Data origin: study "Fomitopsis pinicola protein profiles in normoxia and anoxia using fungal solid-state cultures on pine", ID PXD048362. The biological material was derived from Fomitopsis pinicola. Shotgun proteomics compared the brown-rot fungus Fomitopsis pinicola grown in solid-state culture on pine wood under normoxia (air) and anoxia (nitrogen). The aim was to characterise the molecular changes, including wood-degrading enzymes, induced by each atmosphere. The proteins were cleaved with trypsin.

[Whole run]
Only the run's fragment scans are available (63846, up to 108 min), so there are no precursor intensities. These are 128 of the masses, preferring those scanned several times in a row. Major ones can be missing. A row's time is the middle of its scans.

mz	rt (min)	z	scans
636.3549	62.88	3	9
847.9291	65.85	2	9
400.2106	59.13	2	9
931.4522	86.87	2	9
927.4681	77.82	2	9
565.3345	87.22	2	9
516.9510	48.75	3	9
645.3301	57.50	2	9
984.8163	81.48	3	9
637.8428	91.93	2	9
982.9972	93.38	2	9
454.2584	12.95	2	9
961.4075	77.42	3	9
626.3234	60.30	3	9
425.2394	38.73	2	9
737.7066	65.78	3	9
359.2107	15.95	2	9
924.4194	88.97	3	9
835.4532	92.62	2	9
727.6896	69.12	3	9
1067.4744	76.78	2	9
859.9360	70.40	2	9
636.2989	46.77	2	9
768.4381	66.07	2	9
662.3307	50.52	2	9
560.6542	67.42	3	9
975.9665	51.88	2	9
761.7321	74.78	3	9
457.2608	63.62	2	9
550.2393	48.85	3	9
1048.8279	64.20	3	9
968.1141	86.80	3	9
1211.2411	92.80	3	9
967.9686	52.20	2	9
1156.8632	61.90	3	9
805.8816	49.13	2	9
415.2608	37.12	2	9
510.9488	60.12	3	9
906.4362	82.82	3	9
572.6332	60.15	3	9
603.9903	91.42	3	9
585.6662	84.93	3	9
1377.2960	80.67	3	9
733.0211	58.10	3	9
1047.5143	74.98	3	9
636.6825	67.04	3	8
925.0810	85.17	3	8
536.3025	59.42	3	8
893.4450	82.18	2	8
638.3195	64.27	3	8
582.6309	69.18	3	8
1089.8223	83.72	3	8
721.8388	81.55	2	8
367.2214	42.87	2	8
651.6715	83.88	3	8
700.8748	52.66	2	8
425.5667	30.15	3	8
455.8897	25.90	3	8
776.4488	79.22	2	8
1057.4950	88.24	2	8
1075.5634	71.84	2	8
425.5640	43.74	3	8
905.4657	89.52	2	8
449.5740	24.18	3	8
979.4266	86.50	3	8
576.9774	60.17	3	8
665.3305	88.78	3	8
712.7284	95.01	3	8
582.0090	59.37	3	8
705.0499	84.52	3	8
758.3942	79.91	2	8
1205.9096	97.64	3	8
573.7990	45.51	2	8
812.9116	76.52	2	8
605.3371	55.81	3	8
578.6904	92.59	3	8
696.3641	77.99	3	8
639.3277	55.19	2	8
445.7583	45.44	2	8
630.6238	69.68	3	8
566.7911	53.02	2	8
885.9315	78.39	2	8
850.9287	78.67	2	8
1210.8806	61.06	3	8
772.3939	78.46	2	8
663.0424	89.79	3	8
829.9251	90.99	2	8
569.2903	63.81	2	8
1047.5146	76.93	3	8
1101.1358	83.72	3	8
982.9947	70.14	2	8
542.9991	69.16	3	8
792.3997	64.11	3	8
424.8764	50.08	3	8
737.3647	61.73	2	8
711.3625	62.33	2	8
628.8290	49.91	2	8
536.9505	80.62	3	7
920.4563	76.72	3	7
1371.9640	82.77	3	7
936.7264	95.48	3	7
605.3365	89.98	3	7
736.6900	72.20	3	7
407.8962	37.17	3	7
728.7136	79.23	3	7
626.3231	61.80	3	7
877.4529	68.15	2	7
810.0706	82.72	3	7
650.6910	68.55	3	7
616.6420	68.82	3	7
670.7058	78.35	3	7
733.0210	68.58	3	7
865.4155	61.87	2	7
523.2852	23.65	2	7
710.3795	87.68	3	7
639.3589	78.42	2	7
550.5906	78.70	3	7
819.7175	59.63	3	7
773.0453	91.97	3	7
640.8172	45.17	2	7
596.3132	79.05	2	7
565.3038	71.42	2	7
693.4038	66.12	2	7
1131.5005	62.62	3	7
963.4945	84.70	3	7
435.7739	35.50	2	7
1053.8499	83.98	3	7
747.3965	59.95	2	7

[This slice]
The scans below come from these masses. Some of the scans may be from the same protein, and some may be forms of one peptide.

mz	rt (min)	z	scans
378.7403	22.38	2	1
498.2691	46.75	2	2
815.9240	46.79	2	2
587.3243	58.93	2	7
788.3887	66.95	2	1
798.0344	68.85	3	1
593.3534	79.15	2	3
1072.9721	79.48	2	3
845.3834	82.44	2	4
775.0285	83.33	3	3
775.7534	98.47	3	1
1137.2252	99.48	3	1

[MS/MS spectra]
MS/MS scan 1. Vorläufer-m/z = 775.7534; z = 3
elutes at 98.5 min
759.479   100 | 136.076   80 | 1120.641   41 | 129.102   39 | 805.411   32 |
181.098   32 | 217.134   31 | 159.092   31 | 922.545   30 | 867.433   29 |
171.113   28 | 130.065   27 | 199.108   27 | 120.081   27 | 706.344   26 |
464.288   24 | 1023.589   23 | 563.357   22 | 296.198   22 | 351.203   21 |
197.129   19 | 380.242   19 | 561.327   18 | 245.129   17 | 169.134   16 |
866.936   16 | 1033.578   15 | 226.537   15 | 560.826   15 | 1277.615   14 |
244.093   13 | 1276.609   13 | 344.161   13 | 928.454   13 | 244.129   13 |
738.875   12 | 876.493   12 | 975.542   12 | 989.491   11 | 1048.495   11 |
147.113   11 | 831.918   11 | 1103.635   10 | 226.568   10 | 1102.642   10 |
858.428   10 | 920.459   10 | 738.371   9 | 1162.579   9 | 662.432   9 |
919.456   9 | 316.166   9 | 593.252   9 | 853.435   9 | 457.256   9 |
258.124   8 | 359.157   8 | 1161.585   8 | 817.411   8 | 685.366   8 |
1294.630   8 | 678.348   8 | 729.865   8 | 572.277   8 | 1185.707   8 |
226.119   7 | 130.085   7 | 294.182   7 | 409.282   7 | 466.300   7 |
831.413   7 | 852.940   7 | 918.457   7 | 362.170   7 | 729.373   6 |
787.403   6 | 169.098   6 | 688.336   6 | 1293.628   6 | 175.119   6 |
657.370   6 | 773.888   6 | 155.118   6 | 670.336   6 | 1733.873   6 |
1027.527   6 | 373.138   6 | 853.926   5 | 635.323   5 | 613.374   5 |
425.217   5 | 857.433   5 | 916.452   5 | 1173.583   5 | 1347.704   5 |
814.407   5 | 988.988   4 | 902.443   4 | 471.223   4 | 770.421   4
Annotated peaks:
  175.119 y1+ +R
  876.493 y8+
  1185.707 y11+ +PIV
  244.093 b2+ +NE
  373.138 b3+ +E
  670.336 b6+ +ILA
  245.129 y4-NH3++
  120.081 imm F
Possible peptides:
  NEEILAINQDPIVGLSISPFR (90%)

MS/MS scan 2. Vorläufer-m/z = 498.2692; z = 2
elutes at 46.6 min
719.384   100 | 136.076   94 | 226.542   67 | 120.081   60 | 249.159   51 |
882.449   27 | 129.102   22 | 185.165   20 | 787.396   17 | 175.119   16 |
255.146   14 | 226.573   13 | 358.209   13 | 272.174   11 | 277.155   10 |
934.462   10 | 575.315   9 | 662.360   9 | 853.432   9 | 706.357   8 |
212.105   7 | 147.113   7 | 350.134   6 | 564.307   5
Annotated peaks:
  175.119 y1+ +R
  272.174 y2+ +P
  662.360 y6+
  719.384 y7+ +G
  882.449 y8+ +Y
  277.155 b2+ +LY
  255.146 y2-NH3+
  706.357 b7-H2O+
  249.159 a2+
  136.076 imm Y
Possible peptides:
  LYGYGGLPR (99%)

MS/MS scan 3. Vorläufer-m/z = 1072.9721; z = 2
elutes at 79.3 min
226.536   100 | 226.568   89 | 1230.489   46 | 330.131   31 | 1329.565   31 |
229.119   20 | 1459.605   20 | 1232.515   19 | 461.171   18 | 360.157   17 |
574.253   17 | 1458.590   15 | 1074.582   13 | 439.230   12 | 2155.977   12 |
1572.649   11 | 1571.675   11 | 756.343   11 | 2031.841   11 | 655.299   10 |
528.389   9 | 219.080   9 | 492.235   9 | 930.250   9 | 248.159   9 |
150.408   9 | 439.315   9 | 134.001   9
Annotated peaks:
  248.159 y2+ +TK
  492.235 y4+ +DE
  655.299 y5+ +Y
  756.343 y6+ +T
  1230.489 y11+
  1329.565 y12+ +V
  1458.590 y13+ +E
  1571.675 y14+ +L
  2031.841 y18+
  229.119 b2+ +ID
  574.253 b5+ +VDM
  330.131 internal-DVD
  360.157 internal-DML
  461.171 internal-DVDM
  1459.605 y13+ isotope
Possible peptides:
  IDVDMLEVGN[Deamidated]GNMTYDETK (75%)
  IDVDMLEVGNGN[Deamidated]MTYDETK (20%)

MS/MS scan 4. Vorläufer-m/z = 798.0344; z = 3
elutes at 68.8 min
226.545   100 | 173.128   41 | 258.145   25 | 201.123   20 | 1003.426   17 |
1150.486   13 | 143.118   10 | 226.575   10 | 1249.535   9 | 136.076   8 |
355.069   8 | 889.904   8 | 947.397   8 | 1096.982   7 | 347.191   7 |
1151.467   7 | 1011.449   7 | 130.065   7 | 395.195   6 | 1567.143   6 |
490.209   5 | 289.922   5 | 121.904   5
Annotated peaks:
  347.191 y3+ +AEK
  1150.486 y9+
  1249.535 y10+ +V
  889.904 y15++
  947.397 y16++ +D
  1011.449 y17++ +Q
  201.123 b2+ +SL
  258.145 b3+ +G
  173.128 a2+
  136.076 imm Y
Possible peptides:
  SLGLQDAGYTHVNLDDC[Carbamidomethyl]WAEK (90%)

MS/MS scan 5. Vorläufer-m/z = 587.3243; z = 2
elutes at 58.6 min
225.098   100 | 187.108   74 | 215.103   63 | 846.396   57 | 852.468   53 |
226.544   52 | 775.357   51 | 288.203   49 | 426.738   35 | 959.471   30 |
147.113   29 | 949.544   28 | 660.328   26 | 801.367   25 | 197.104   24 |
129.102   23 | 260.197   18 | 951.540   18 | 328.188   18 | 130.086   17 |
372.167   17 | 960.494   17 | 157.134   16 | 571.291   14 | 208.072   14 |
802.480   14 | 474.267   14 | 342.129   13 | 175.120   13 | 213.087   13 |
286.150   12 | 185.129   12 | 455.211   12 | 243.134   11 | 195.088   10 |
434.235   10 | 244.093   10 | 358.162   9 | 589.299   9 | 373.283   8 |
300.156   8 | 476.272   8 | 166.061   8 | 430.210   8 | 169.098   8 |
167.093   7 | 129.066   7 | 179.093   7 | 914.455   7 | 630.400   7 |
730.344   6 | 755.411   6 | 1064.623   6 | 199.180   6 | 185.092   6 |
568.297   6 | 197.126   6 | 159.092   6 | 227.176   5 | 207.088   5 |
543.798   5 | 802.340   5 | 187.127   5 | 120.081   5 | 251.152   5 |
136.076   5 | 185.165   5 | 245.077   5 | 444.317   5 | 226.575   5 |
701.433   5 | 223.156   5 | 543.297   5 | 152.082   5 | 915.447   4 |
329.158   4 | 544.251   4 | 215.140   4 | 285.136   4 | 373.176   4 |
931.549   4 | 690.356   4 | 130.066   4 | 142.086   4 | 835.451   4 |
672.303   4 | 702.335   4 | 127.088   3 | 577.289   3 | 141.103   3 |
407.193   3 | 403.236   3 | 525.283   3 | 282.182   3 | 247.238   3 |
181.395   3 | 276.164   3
Annotated peaks:
  147.113 y1+ +K
  260.197 y2+ +L
  373.283 y3+ +L
  444.317 y4+ +A
  630.400 y5+ +W
  701.433 y6+ +A
  802.480 y7+ +T
  949.544 y8+ +F
  225.098 b2+ +SH
  372.167 b3+ +F
  544.251 b5+ +TA
  801.367 b7+ +WA
  914.455 b8+ +L
  129.102 y1-H2O+
  130.086 y1-NH3+
  931.549 y8-H2O+
  207.088 b2-H2O+
  197.104 a2+
  329.158 internal-AWA
  430.210 internal-TAWA
  120.081 imm F
  159.092 imm W
Possible peptides:
  SHFTAWALLK (99%)
Apparently also in the isolation window: AGDPDELIVPALHGTTR (3+, m/z 587.98): b2+ 129.066, y1+ 175.120, b3+ 244.093, y4+ 434.235, y5+ 571.291, y7+ 755.411, y8+ 852.468, y9+ 951.540, y10+ 1064.623

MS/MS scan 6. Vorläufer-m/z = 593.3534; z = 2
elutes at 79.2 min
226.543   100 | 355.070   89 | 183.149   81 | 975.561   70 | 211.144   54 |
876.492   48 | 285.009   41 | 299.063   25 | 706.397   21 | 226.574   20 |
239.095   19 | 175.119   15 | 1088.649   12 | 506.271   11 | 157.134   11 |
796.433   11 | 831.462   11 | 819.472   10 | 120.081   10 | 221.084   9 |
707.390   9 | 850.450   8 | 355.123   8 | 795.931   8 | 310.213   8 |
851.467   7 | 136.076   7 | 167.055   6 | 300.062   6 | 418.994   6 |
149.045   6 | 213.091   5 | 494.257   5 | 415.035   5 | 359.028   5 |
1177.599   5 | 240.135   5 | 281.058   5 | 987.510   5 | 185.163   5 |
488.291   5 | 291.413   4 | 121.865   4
Annotated peaks:
  175.119 y1+ +R
  506.271 y4+ +SPF
  819.472 y7+ +LSI
  876.492 y8+ +G
  975.561 y9+ +V
  1088.649 y10+ +I
  211.144 b2+ +PI
  310.213 b3+ +V
  183.149 a2+
  120.081 imm F
Possible peptides:
  PIVGLSISPFR (99%)

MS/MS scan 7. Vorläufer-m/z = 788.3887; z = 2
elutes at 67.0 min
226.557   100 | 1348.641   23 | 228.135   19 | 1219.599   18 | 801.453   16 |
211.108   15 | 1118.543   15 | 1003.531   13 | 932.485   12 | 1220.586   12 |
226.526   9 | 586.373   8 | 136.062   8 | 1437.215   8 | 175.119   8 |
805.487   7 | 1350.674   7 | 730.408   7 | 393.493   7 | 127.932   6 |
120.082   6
Annotated peaks:
  175.119 y1+ +R
  730.408 y6+
  801.453 y7+ +A
  932.485 y8+ +M
  1003.531 y9+ +A
  1118.543 y10+ +D
  1219.599 y11+ +T
  1348.641 y12+ +E
  228.135 b2+ +VQ
  211.108 b2-NH3+
Possible peptides:
  VQETDAMAAEELLR (99%)

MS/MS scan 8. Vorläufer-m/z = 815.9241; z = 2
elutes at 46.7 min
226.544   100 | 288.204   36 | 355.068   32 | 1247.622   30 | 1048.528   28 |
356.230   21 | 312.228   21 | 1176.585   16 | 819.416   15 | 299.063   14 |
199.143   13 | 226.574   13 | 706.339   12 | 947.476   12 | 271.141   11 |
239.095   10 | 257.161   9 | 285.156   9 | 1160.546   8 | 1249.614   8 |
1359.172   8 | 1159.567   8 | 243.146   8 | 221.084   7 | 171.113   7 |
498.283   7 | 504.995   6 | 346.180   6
Annotated peaks:
  288.204 y2+ +IR
  706.339 y6+
  819.416 y7+ +L
  947.476 y8+ +Q
  1048.528 y9+ +T
  1176.585 y10+ +Q
  1247.622 y11+ +A
  271.141 b4+
  1159.567 y10-NH3+
  243.146 a4+
  285.156 internal-GGGI
Possible peptides:
  VGGGIAQTQLTDSDIR (99%)

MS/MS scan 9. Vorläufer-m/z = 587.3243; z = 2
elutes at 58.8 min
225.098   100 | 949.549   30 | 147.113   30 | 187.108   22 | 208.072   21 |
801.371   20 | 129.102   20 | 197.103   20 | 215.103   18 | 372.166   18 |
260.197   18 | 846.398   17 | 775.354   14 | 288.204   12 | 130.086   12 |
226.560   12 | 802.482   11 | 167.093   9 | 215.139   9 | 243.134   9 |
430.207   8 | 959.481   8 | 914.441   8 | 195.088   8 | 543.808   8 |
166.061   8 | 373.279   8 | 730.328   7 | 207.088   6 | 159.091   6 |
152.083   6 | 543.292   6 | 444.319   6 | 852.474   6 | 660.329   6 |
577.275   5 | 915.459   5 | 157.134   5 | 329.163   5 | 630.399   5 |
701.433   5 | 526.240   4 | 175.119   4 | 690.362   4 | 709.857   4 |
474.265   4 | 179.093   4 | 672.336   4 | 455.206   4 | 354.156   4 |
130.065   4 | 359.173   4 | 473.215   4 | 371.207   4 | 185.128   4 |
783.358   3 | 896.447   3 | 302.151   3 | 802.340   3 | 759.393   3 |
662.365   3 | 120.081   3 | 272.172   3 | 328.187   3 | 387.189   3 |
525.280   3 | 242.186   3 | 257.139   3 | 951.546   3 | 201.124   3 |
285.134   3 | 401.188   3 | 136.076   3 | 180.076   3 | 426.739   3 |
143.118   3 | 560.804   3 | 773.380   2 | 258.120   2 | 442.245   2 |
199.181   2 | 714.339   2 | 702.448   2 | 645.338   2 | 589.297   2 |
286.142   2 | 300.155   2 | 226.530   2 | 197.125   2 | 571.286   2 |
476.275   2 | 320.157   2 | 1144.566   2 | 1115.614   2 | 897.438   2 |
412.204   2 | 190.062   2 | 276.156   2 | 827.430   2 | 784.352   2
The same precursor as scan 5 and at about the same time. The peaks in common include scan 5's y1+, y2+, y3+, y4+, y5+, y6+, y7+ and y8+.
Annotated peaks:
  147.113 y1+ +K
  260.197 y2+ +L
  373.279 y3+ +L
  444.319 y4+ +A
  630.399 y5+ +W
  701.433 y6+ +A
  802.482 y7+ +T
  949.549 y8+ +F
  543.808 y9++ +H
  225.098 b2+ +SH
  372.166 b3+ +F
  473.215 b4+ +T
  730.328 b6+ +AW
  801.371 b7+ +A
  401.188 b7++
  129.102 y1-H2O+
  130.086 y1-NH3+
  242.186 y2-H2O+
  207.088 b2-H2O+
  354.156 b3-H2O+
  455.206 b4-H2O+
  526.240 b5-H2O+
  783.358 b7-H2O+
  896.447 b8-H2O+
  197.103 a2+
  157.134 internal-AL-CO
  185.128 internal-AL
  257.139 internal-HF-CO
  285.134 internal-HF
  329.163 internal-AWA
  359.173 internal-TAW
  371.207 internal-WAL
  430.207 internal-TAWA
  442.245 internal-AWAL
  120.081 imm F
  159.091 imm W
Possible peptides:
  SHFTAWALLK (99%)

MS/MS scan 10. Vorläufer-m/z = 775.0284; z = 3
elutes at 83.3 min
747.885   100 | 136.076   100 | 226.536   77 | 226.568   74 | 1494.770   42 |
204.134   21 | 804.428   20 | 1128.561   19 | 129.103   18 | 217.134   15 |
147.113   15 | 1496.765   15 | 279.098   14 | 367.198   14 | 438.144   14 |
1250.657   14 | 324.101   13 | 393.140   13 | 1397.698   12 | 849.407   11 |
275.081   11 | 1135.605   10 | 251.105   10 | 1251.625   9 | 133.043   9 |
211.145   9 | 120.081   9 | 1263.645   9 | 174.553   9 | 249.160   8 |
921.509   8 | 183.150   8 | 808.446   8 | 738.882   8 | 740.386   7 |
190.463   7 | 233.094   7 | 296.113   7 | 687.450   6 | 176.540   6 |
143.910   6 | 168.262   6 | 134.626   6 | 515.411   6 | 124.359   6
Annotated peaks:
  147.113 y1+ +K
  204.134 y2+ +G
  367.198 y3+ +Y
  808.446 y7+
  921.509 y8+ +I
  1135.605 y10+ +DV
  1250.657 y11+ +D
  1397.698 y12+ +F
  1494.770 y13+ +P
  747.885 y13++
  804.428 y14++ +I
  279.098 b2+ +YD
  393.140 b3+ +N
  129.103 y1-H2O+
  738.882 y13-H2O++
  251.105 a2+
  183.150 internal-IP-CO
  211.145 internal-IP
  275.081 internal-NC[Carbamidomethyl]
  324.101 internal-C[Carbamidomethyl]Y
  438.144 internal-NC[Carbamidomethyl]Y
  120.081 imm F
  133.043 imm C(cam)
  136.076 imm Y
Possible peptides:
  YDNC[Carbamidomethyl]YIPFDDVIREGVYGK (99%)

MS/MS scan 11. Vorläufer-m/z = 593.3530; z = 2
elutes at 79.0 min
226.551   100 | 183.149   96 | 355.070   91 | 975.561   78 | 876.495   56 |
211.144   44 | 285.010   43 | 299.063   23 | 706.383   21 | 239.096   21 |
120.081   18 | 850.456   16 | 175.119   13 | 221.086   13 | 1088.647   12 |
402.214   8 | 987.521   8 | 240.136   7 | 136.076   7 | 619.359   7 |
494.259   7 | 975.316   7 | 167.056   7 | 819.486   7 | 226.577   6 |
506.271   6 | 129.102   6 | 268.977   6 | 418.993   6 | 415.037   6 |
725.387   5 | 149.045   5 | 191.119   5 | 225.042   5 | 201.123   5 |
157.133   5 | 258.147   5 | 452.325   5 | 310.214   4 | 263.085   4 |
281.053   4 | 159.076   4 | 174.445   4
Same precursor as scan 6 and at about the same time. The peaks in common include scan 6's b2+, b3+, y1+, y4+, y7+, y8+, y9+ and y10+.
Annotated peaks:
  175.119 y1+ +R
  506.271 y4+ +SPF
  619.359 y5+ +I
  706.383 y6+ +S
  819.486 y7+ +L
  876.495 y8+ +G
  975.561 y9+ +V
  1088.647 y10+ +I
  211.144 b2+ +PI
  310.214 b3+ +V
  402.214 y3-NH3+
  183.149 a2+
  201.123 internal-LS
  240.136 internal-GLS-H2O
  258.147 internal-GLS
  120.081 imm F
Possible peptides:
  PIVGLSISPFR (99%)

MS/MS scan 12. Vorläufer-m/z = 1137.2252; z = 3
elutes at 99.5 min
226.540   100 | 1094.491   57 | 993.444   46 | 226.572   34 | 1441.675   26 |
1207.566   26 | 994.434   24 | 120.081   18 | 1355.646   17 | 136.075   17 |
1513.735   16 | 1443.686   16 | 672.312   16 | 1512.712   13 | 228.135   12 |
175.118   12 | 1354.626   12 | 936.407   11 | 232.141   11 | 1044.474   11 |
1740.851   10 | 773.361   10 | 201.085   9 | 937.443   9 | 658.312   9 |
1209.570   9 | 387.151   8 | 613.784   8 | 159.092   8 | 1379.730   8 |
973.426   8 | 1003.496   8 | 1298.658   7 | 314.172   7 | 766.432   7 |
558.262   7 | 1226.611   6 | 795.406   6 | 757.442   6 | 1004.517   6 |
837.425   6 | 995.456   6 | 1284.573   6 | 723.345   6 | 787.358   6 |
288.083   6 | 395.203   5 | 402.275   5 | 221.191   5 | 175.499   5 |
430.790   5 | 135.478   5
Annotated peaks:
  175.118 y1+ +R
  232.141 y2+ +G
  395.203 y3+ +Y
  558.262 y4+ +Y
  773.361 y6+ +TN
  936.407 y7+ +Y
  993.444 y8+ +G
  1094.491 y9+ +T
  1207.566 y10+ +I
  1354.626 y11+ +F
  1441.675 y12+ +S
  1512.712 y13+ +A
  387.151 b4+
  672.312 b7+ +ITA
  787.358 b8+ +D
  973.426 b9+ +W
  1044.474 b10+ +A
  228.135 internal-IN
  288.083 internal-DGD
  314.172 internal-IAE
  120.081 imm F
  136.075 imm Y
  159.092 imm W
Possible peptides:
  VDGDITADWASIAEIINLASFITGYTNYYGR (99%)

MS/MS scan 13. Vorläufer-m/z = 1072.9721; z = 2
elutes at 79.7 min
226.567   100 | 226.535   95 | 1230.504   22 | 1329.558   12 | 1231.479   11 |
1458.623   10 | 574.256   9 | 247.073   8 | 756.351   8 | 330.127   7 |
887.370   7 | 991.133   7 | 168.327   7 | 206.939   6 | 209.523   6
Annotated peaks:
  756.351 y6+
  887.370 y7+ +M
  1230.504 y11+
  1329.558 y12+ +V
  1458.623 y13+ +E
  574.256 b5+
Possible peptides:
  IDVDMLEVGN[Deamidated]GNMTYDETK (70%)
  IDVDMLEVGNGN[Deamidated]MTYDETK (15%)

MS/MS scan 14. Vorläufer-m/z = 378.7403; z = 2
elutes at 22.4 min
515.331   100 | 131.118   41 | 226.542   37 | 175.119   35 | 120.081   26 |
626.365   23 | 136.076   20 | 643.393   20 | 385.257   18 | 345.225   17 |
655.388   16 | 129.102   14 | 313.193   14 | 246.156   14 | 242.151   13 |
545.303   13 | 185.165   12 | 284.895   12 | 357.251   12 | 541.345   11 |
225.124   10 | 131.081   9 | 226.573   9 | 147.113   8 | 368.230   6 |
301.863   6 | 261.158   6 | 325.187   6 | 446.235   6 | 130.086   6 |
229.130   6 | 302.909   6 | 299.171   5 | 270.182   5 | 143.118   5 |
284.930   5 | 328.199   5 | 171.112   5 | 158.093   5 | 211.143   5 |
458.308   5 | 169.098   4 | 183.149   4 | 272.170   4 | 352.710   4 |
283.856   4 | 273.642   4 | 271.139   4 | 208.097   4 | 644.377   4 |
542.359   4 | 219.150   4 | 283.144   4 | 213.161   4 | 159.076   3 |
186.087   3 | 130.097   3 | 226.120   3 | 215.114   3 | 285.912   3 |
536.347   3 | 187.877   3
Annotated peaks:
  175.119 y1+ +R
  246.156 y2+ +A
  345.225 y3+ +V
  458.308 y4+ +I
  515.331 y5+ +G
  643.393 y6+ +Q
  242.151 b2+ +LQ
  299.171 b3+ +G
  158.093 y1-NH3+
  229.130 y2-NH3+
  328.199 y3-NH3+
  626.365 y6-NH3+
  225.124 b2-NH3+
  270.182 internal-GIV
Possible peptides:
  LQGIVAR (99%)
Apparently also in the isolation window: VNGVPLR (2+, m/z 377.73): b3+ 271.139, y3+ 385.257, y5+ 541.345, y6+ 655.388

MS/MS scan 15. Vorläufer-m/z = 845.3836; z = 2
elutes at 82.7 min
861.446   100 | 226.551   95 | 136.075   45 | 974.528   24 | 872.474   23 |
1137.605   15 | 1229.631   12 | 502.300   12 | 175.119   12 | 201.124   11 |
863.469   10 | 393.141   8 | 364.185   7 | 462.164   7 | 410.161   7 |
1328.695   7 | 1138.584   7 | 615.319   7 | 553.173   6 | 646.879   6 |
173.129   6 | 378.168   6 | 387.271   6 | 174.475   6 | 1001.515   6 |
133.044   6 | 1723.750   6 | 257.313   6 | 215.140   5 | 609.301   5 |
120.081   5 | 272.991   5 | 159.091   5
Relative to scan 10, this peptide measures about 633.31 Da lighter. The peaks in common include scan 10's b3+. Moved by the same mass: that scan's y10+ to 502.300 (y4+ here), y13+ to 861.446 (y7+ here).
Annotated peaks:
  175.119 y1+ +R
  387.271 y3+ +VI
  502.300 y4+ +D
  861.446 y7+ +PFD
  974.528 y8+ +I
  1137.605 y9+ +Y
  393.141 b3+ +YDN
  553.173 b4+ +C[Carbamidomethyl]
  120.081 imm F
  133.044 imm C(cam)
  136.075 imm Y
Possible peptides:
  YDNC[Carbamidomethyl]YIPFDDVIR (99%)

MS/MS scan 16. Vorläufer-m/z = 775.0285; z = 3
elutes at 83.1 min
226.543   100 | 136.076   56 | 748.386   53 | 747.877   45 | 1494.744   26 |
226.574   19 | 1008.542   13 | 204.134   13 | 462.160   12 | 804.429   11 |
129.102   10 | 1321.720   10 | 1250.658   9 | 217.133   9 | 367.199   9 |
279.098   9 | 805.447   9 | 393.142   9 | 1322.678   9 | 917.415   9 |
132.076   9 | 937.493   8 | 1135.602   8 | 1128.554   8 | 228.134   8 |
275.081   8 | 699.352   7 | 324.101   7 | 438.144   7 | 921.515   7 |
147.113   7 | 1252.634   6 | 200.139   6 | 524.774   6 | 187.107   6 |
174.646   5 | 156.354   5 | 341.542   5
Same precursor as scan 10 and at about the same time. Recurring here: that scan's y2+, y3+, y8+, y10+, y11+, y13+, y13++ and y14++.
Annotated peaks:
  147.113 y1+ +K
  204.134 y2+ +G
  367.199 y3+ +Y
  921.515 y8+
  1135.602 y10+ +DV
  1250.658 y11+ +D
  699.352 y12++ +F
  1494.744 y13+ +P
  747.877 y13++
  804.429 y14++ +I
  279.098 b2+ +YD
  393.142 b3+ +N
  129.102 y1-H2O+
  187.107 y2-NH3+
  438.144 internal-NC[Carbamidomethyl]Y
  136.076 imm Y
Possible peptides:
  YDNC[Carbamidomethyl]YIPFDDVIREGVYGK (99%)

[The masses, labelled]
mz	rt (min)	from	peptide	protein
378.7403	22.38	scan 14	LQGIVAR	Dihydrodipicolinate synthetase (S8FWM8)
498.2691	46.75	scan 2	LYGYGGLPR	Dihydrodipicolinate synthetase (S8FWM8)
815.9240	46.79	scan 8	VGGGIAQTQLTDSDIR	DNA replication licensing factor MCM3 (S8EM26)
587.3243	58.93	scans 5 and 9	SHFTAWALLK	Alpha-galactosidase (S8EGN5)
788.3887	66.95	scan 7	VQETDAMAAEELLR	DNA replication licensing factor MCM3 (S8EM26)
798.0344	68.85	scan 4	SLGLQDAGYTHVNLDDC[Carbamidomethyl]WAEK	Alpha-galactosidase (S8EGN5)
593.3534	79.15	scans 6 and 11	PIVGLSISPFR	Alpha-galactosidase (S8EGN5)
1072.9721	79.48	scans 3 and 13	IDVDMLEVGN[Deamidated]GNMTYDETK (site uncertain)	Alpha-galactosidase (S8EGN5)
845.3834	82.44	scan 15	YDNC[Carbamidomethyl]YIPFDDVIR	Alpha-galactosidase (S8EGN5)
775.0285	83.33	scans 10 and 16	YDNC[Carbamidomethyl]YIPFDDVIREGVYGK	Alpha-galactosidase (S8EGN5)
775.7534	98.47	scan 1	NEEILAINQDPIVGLSISPFR	Alpha-galactosidase (S8EGN5)
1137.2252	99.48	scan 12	VDGDITADWASIAEIINLASFITGYTNYYGR	Alpha-galactosidase (S8EGN5)

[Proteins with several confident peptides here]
- Scans 1, 3, 4, 5, 6, 9, 10, 11, 12, 13, 15 and 16: 8 peptides of Alpha-galactosidase (FOMPIDRAFT_88957, S8EGN5, Fomitopsis schrenkii). These scans cover residues 58-78, 127-145, 190-249 and 271-291 of its 407 residues.
- Scans 2 and 14: 2 peptides of Dihydrodipicolinate synthetase (FOMPIDRAFT_75197, S8FWM8, Fomitopsis schrenkii). These scans cover residues 275-281 and 301-309 of its 345 residues.
- Scans 7 and 8: 2 peptides of DNA replication licensing factor MCM3 (FOMPIDRAFT_154174, S8EM26, Fomitopsis schrenkii). These scans cover residues 274-289 and 654-667 of its 836 residues.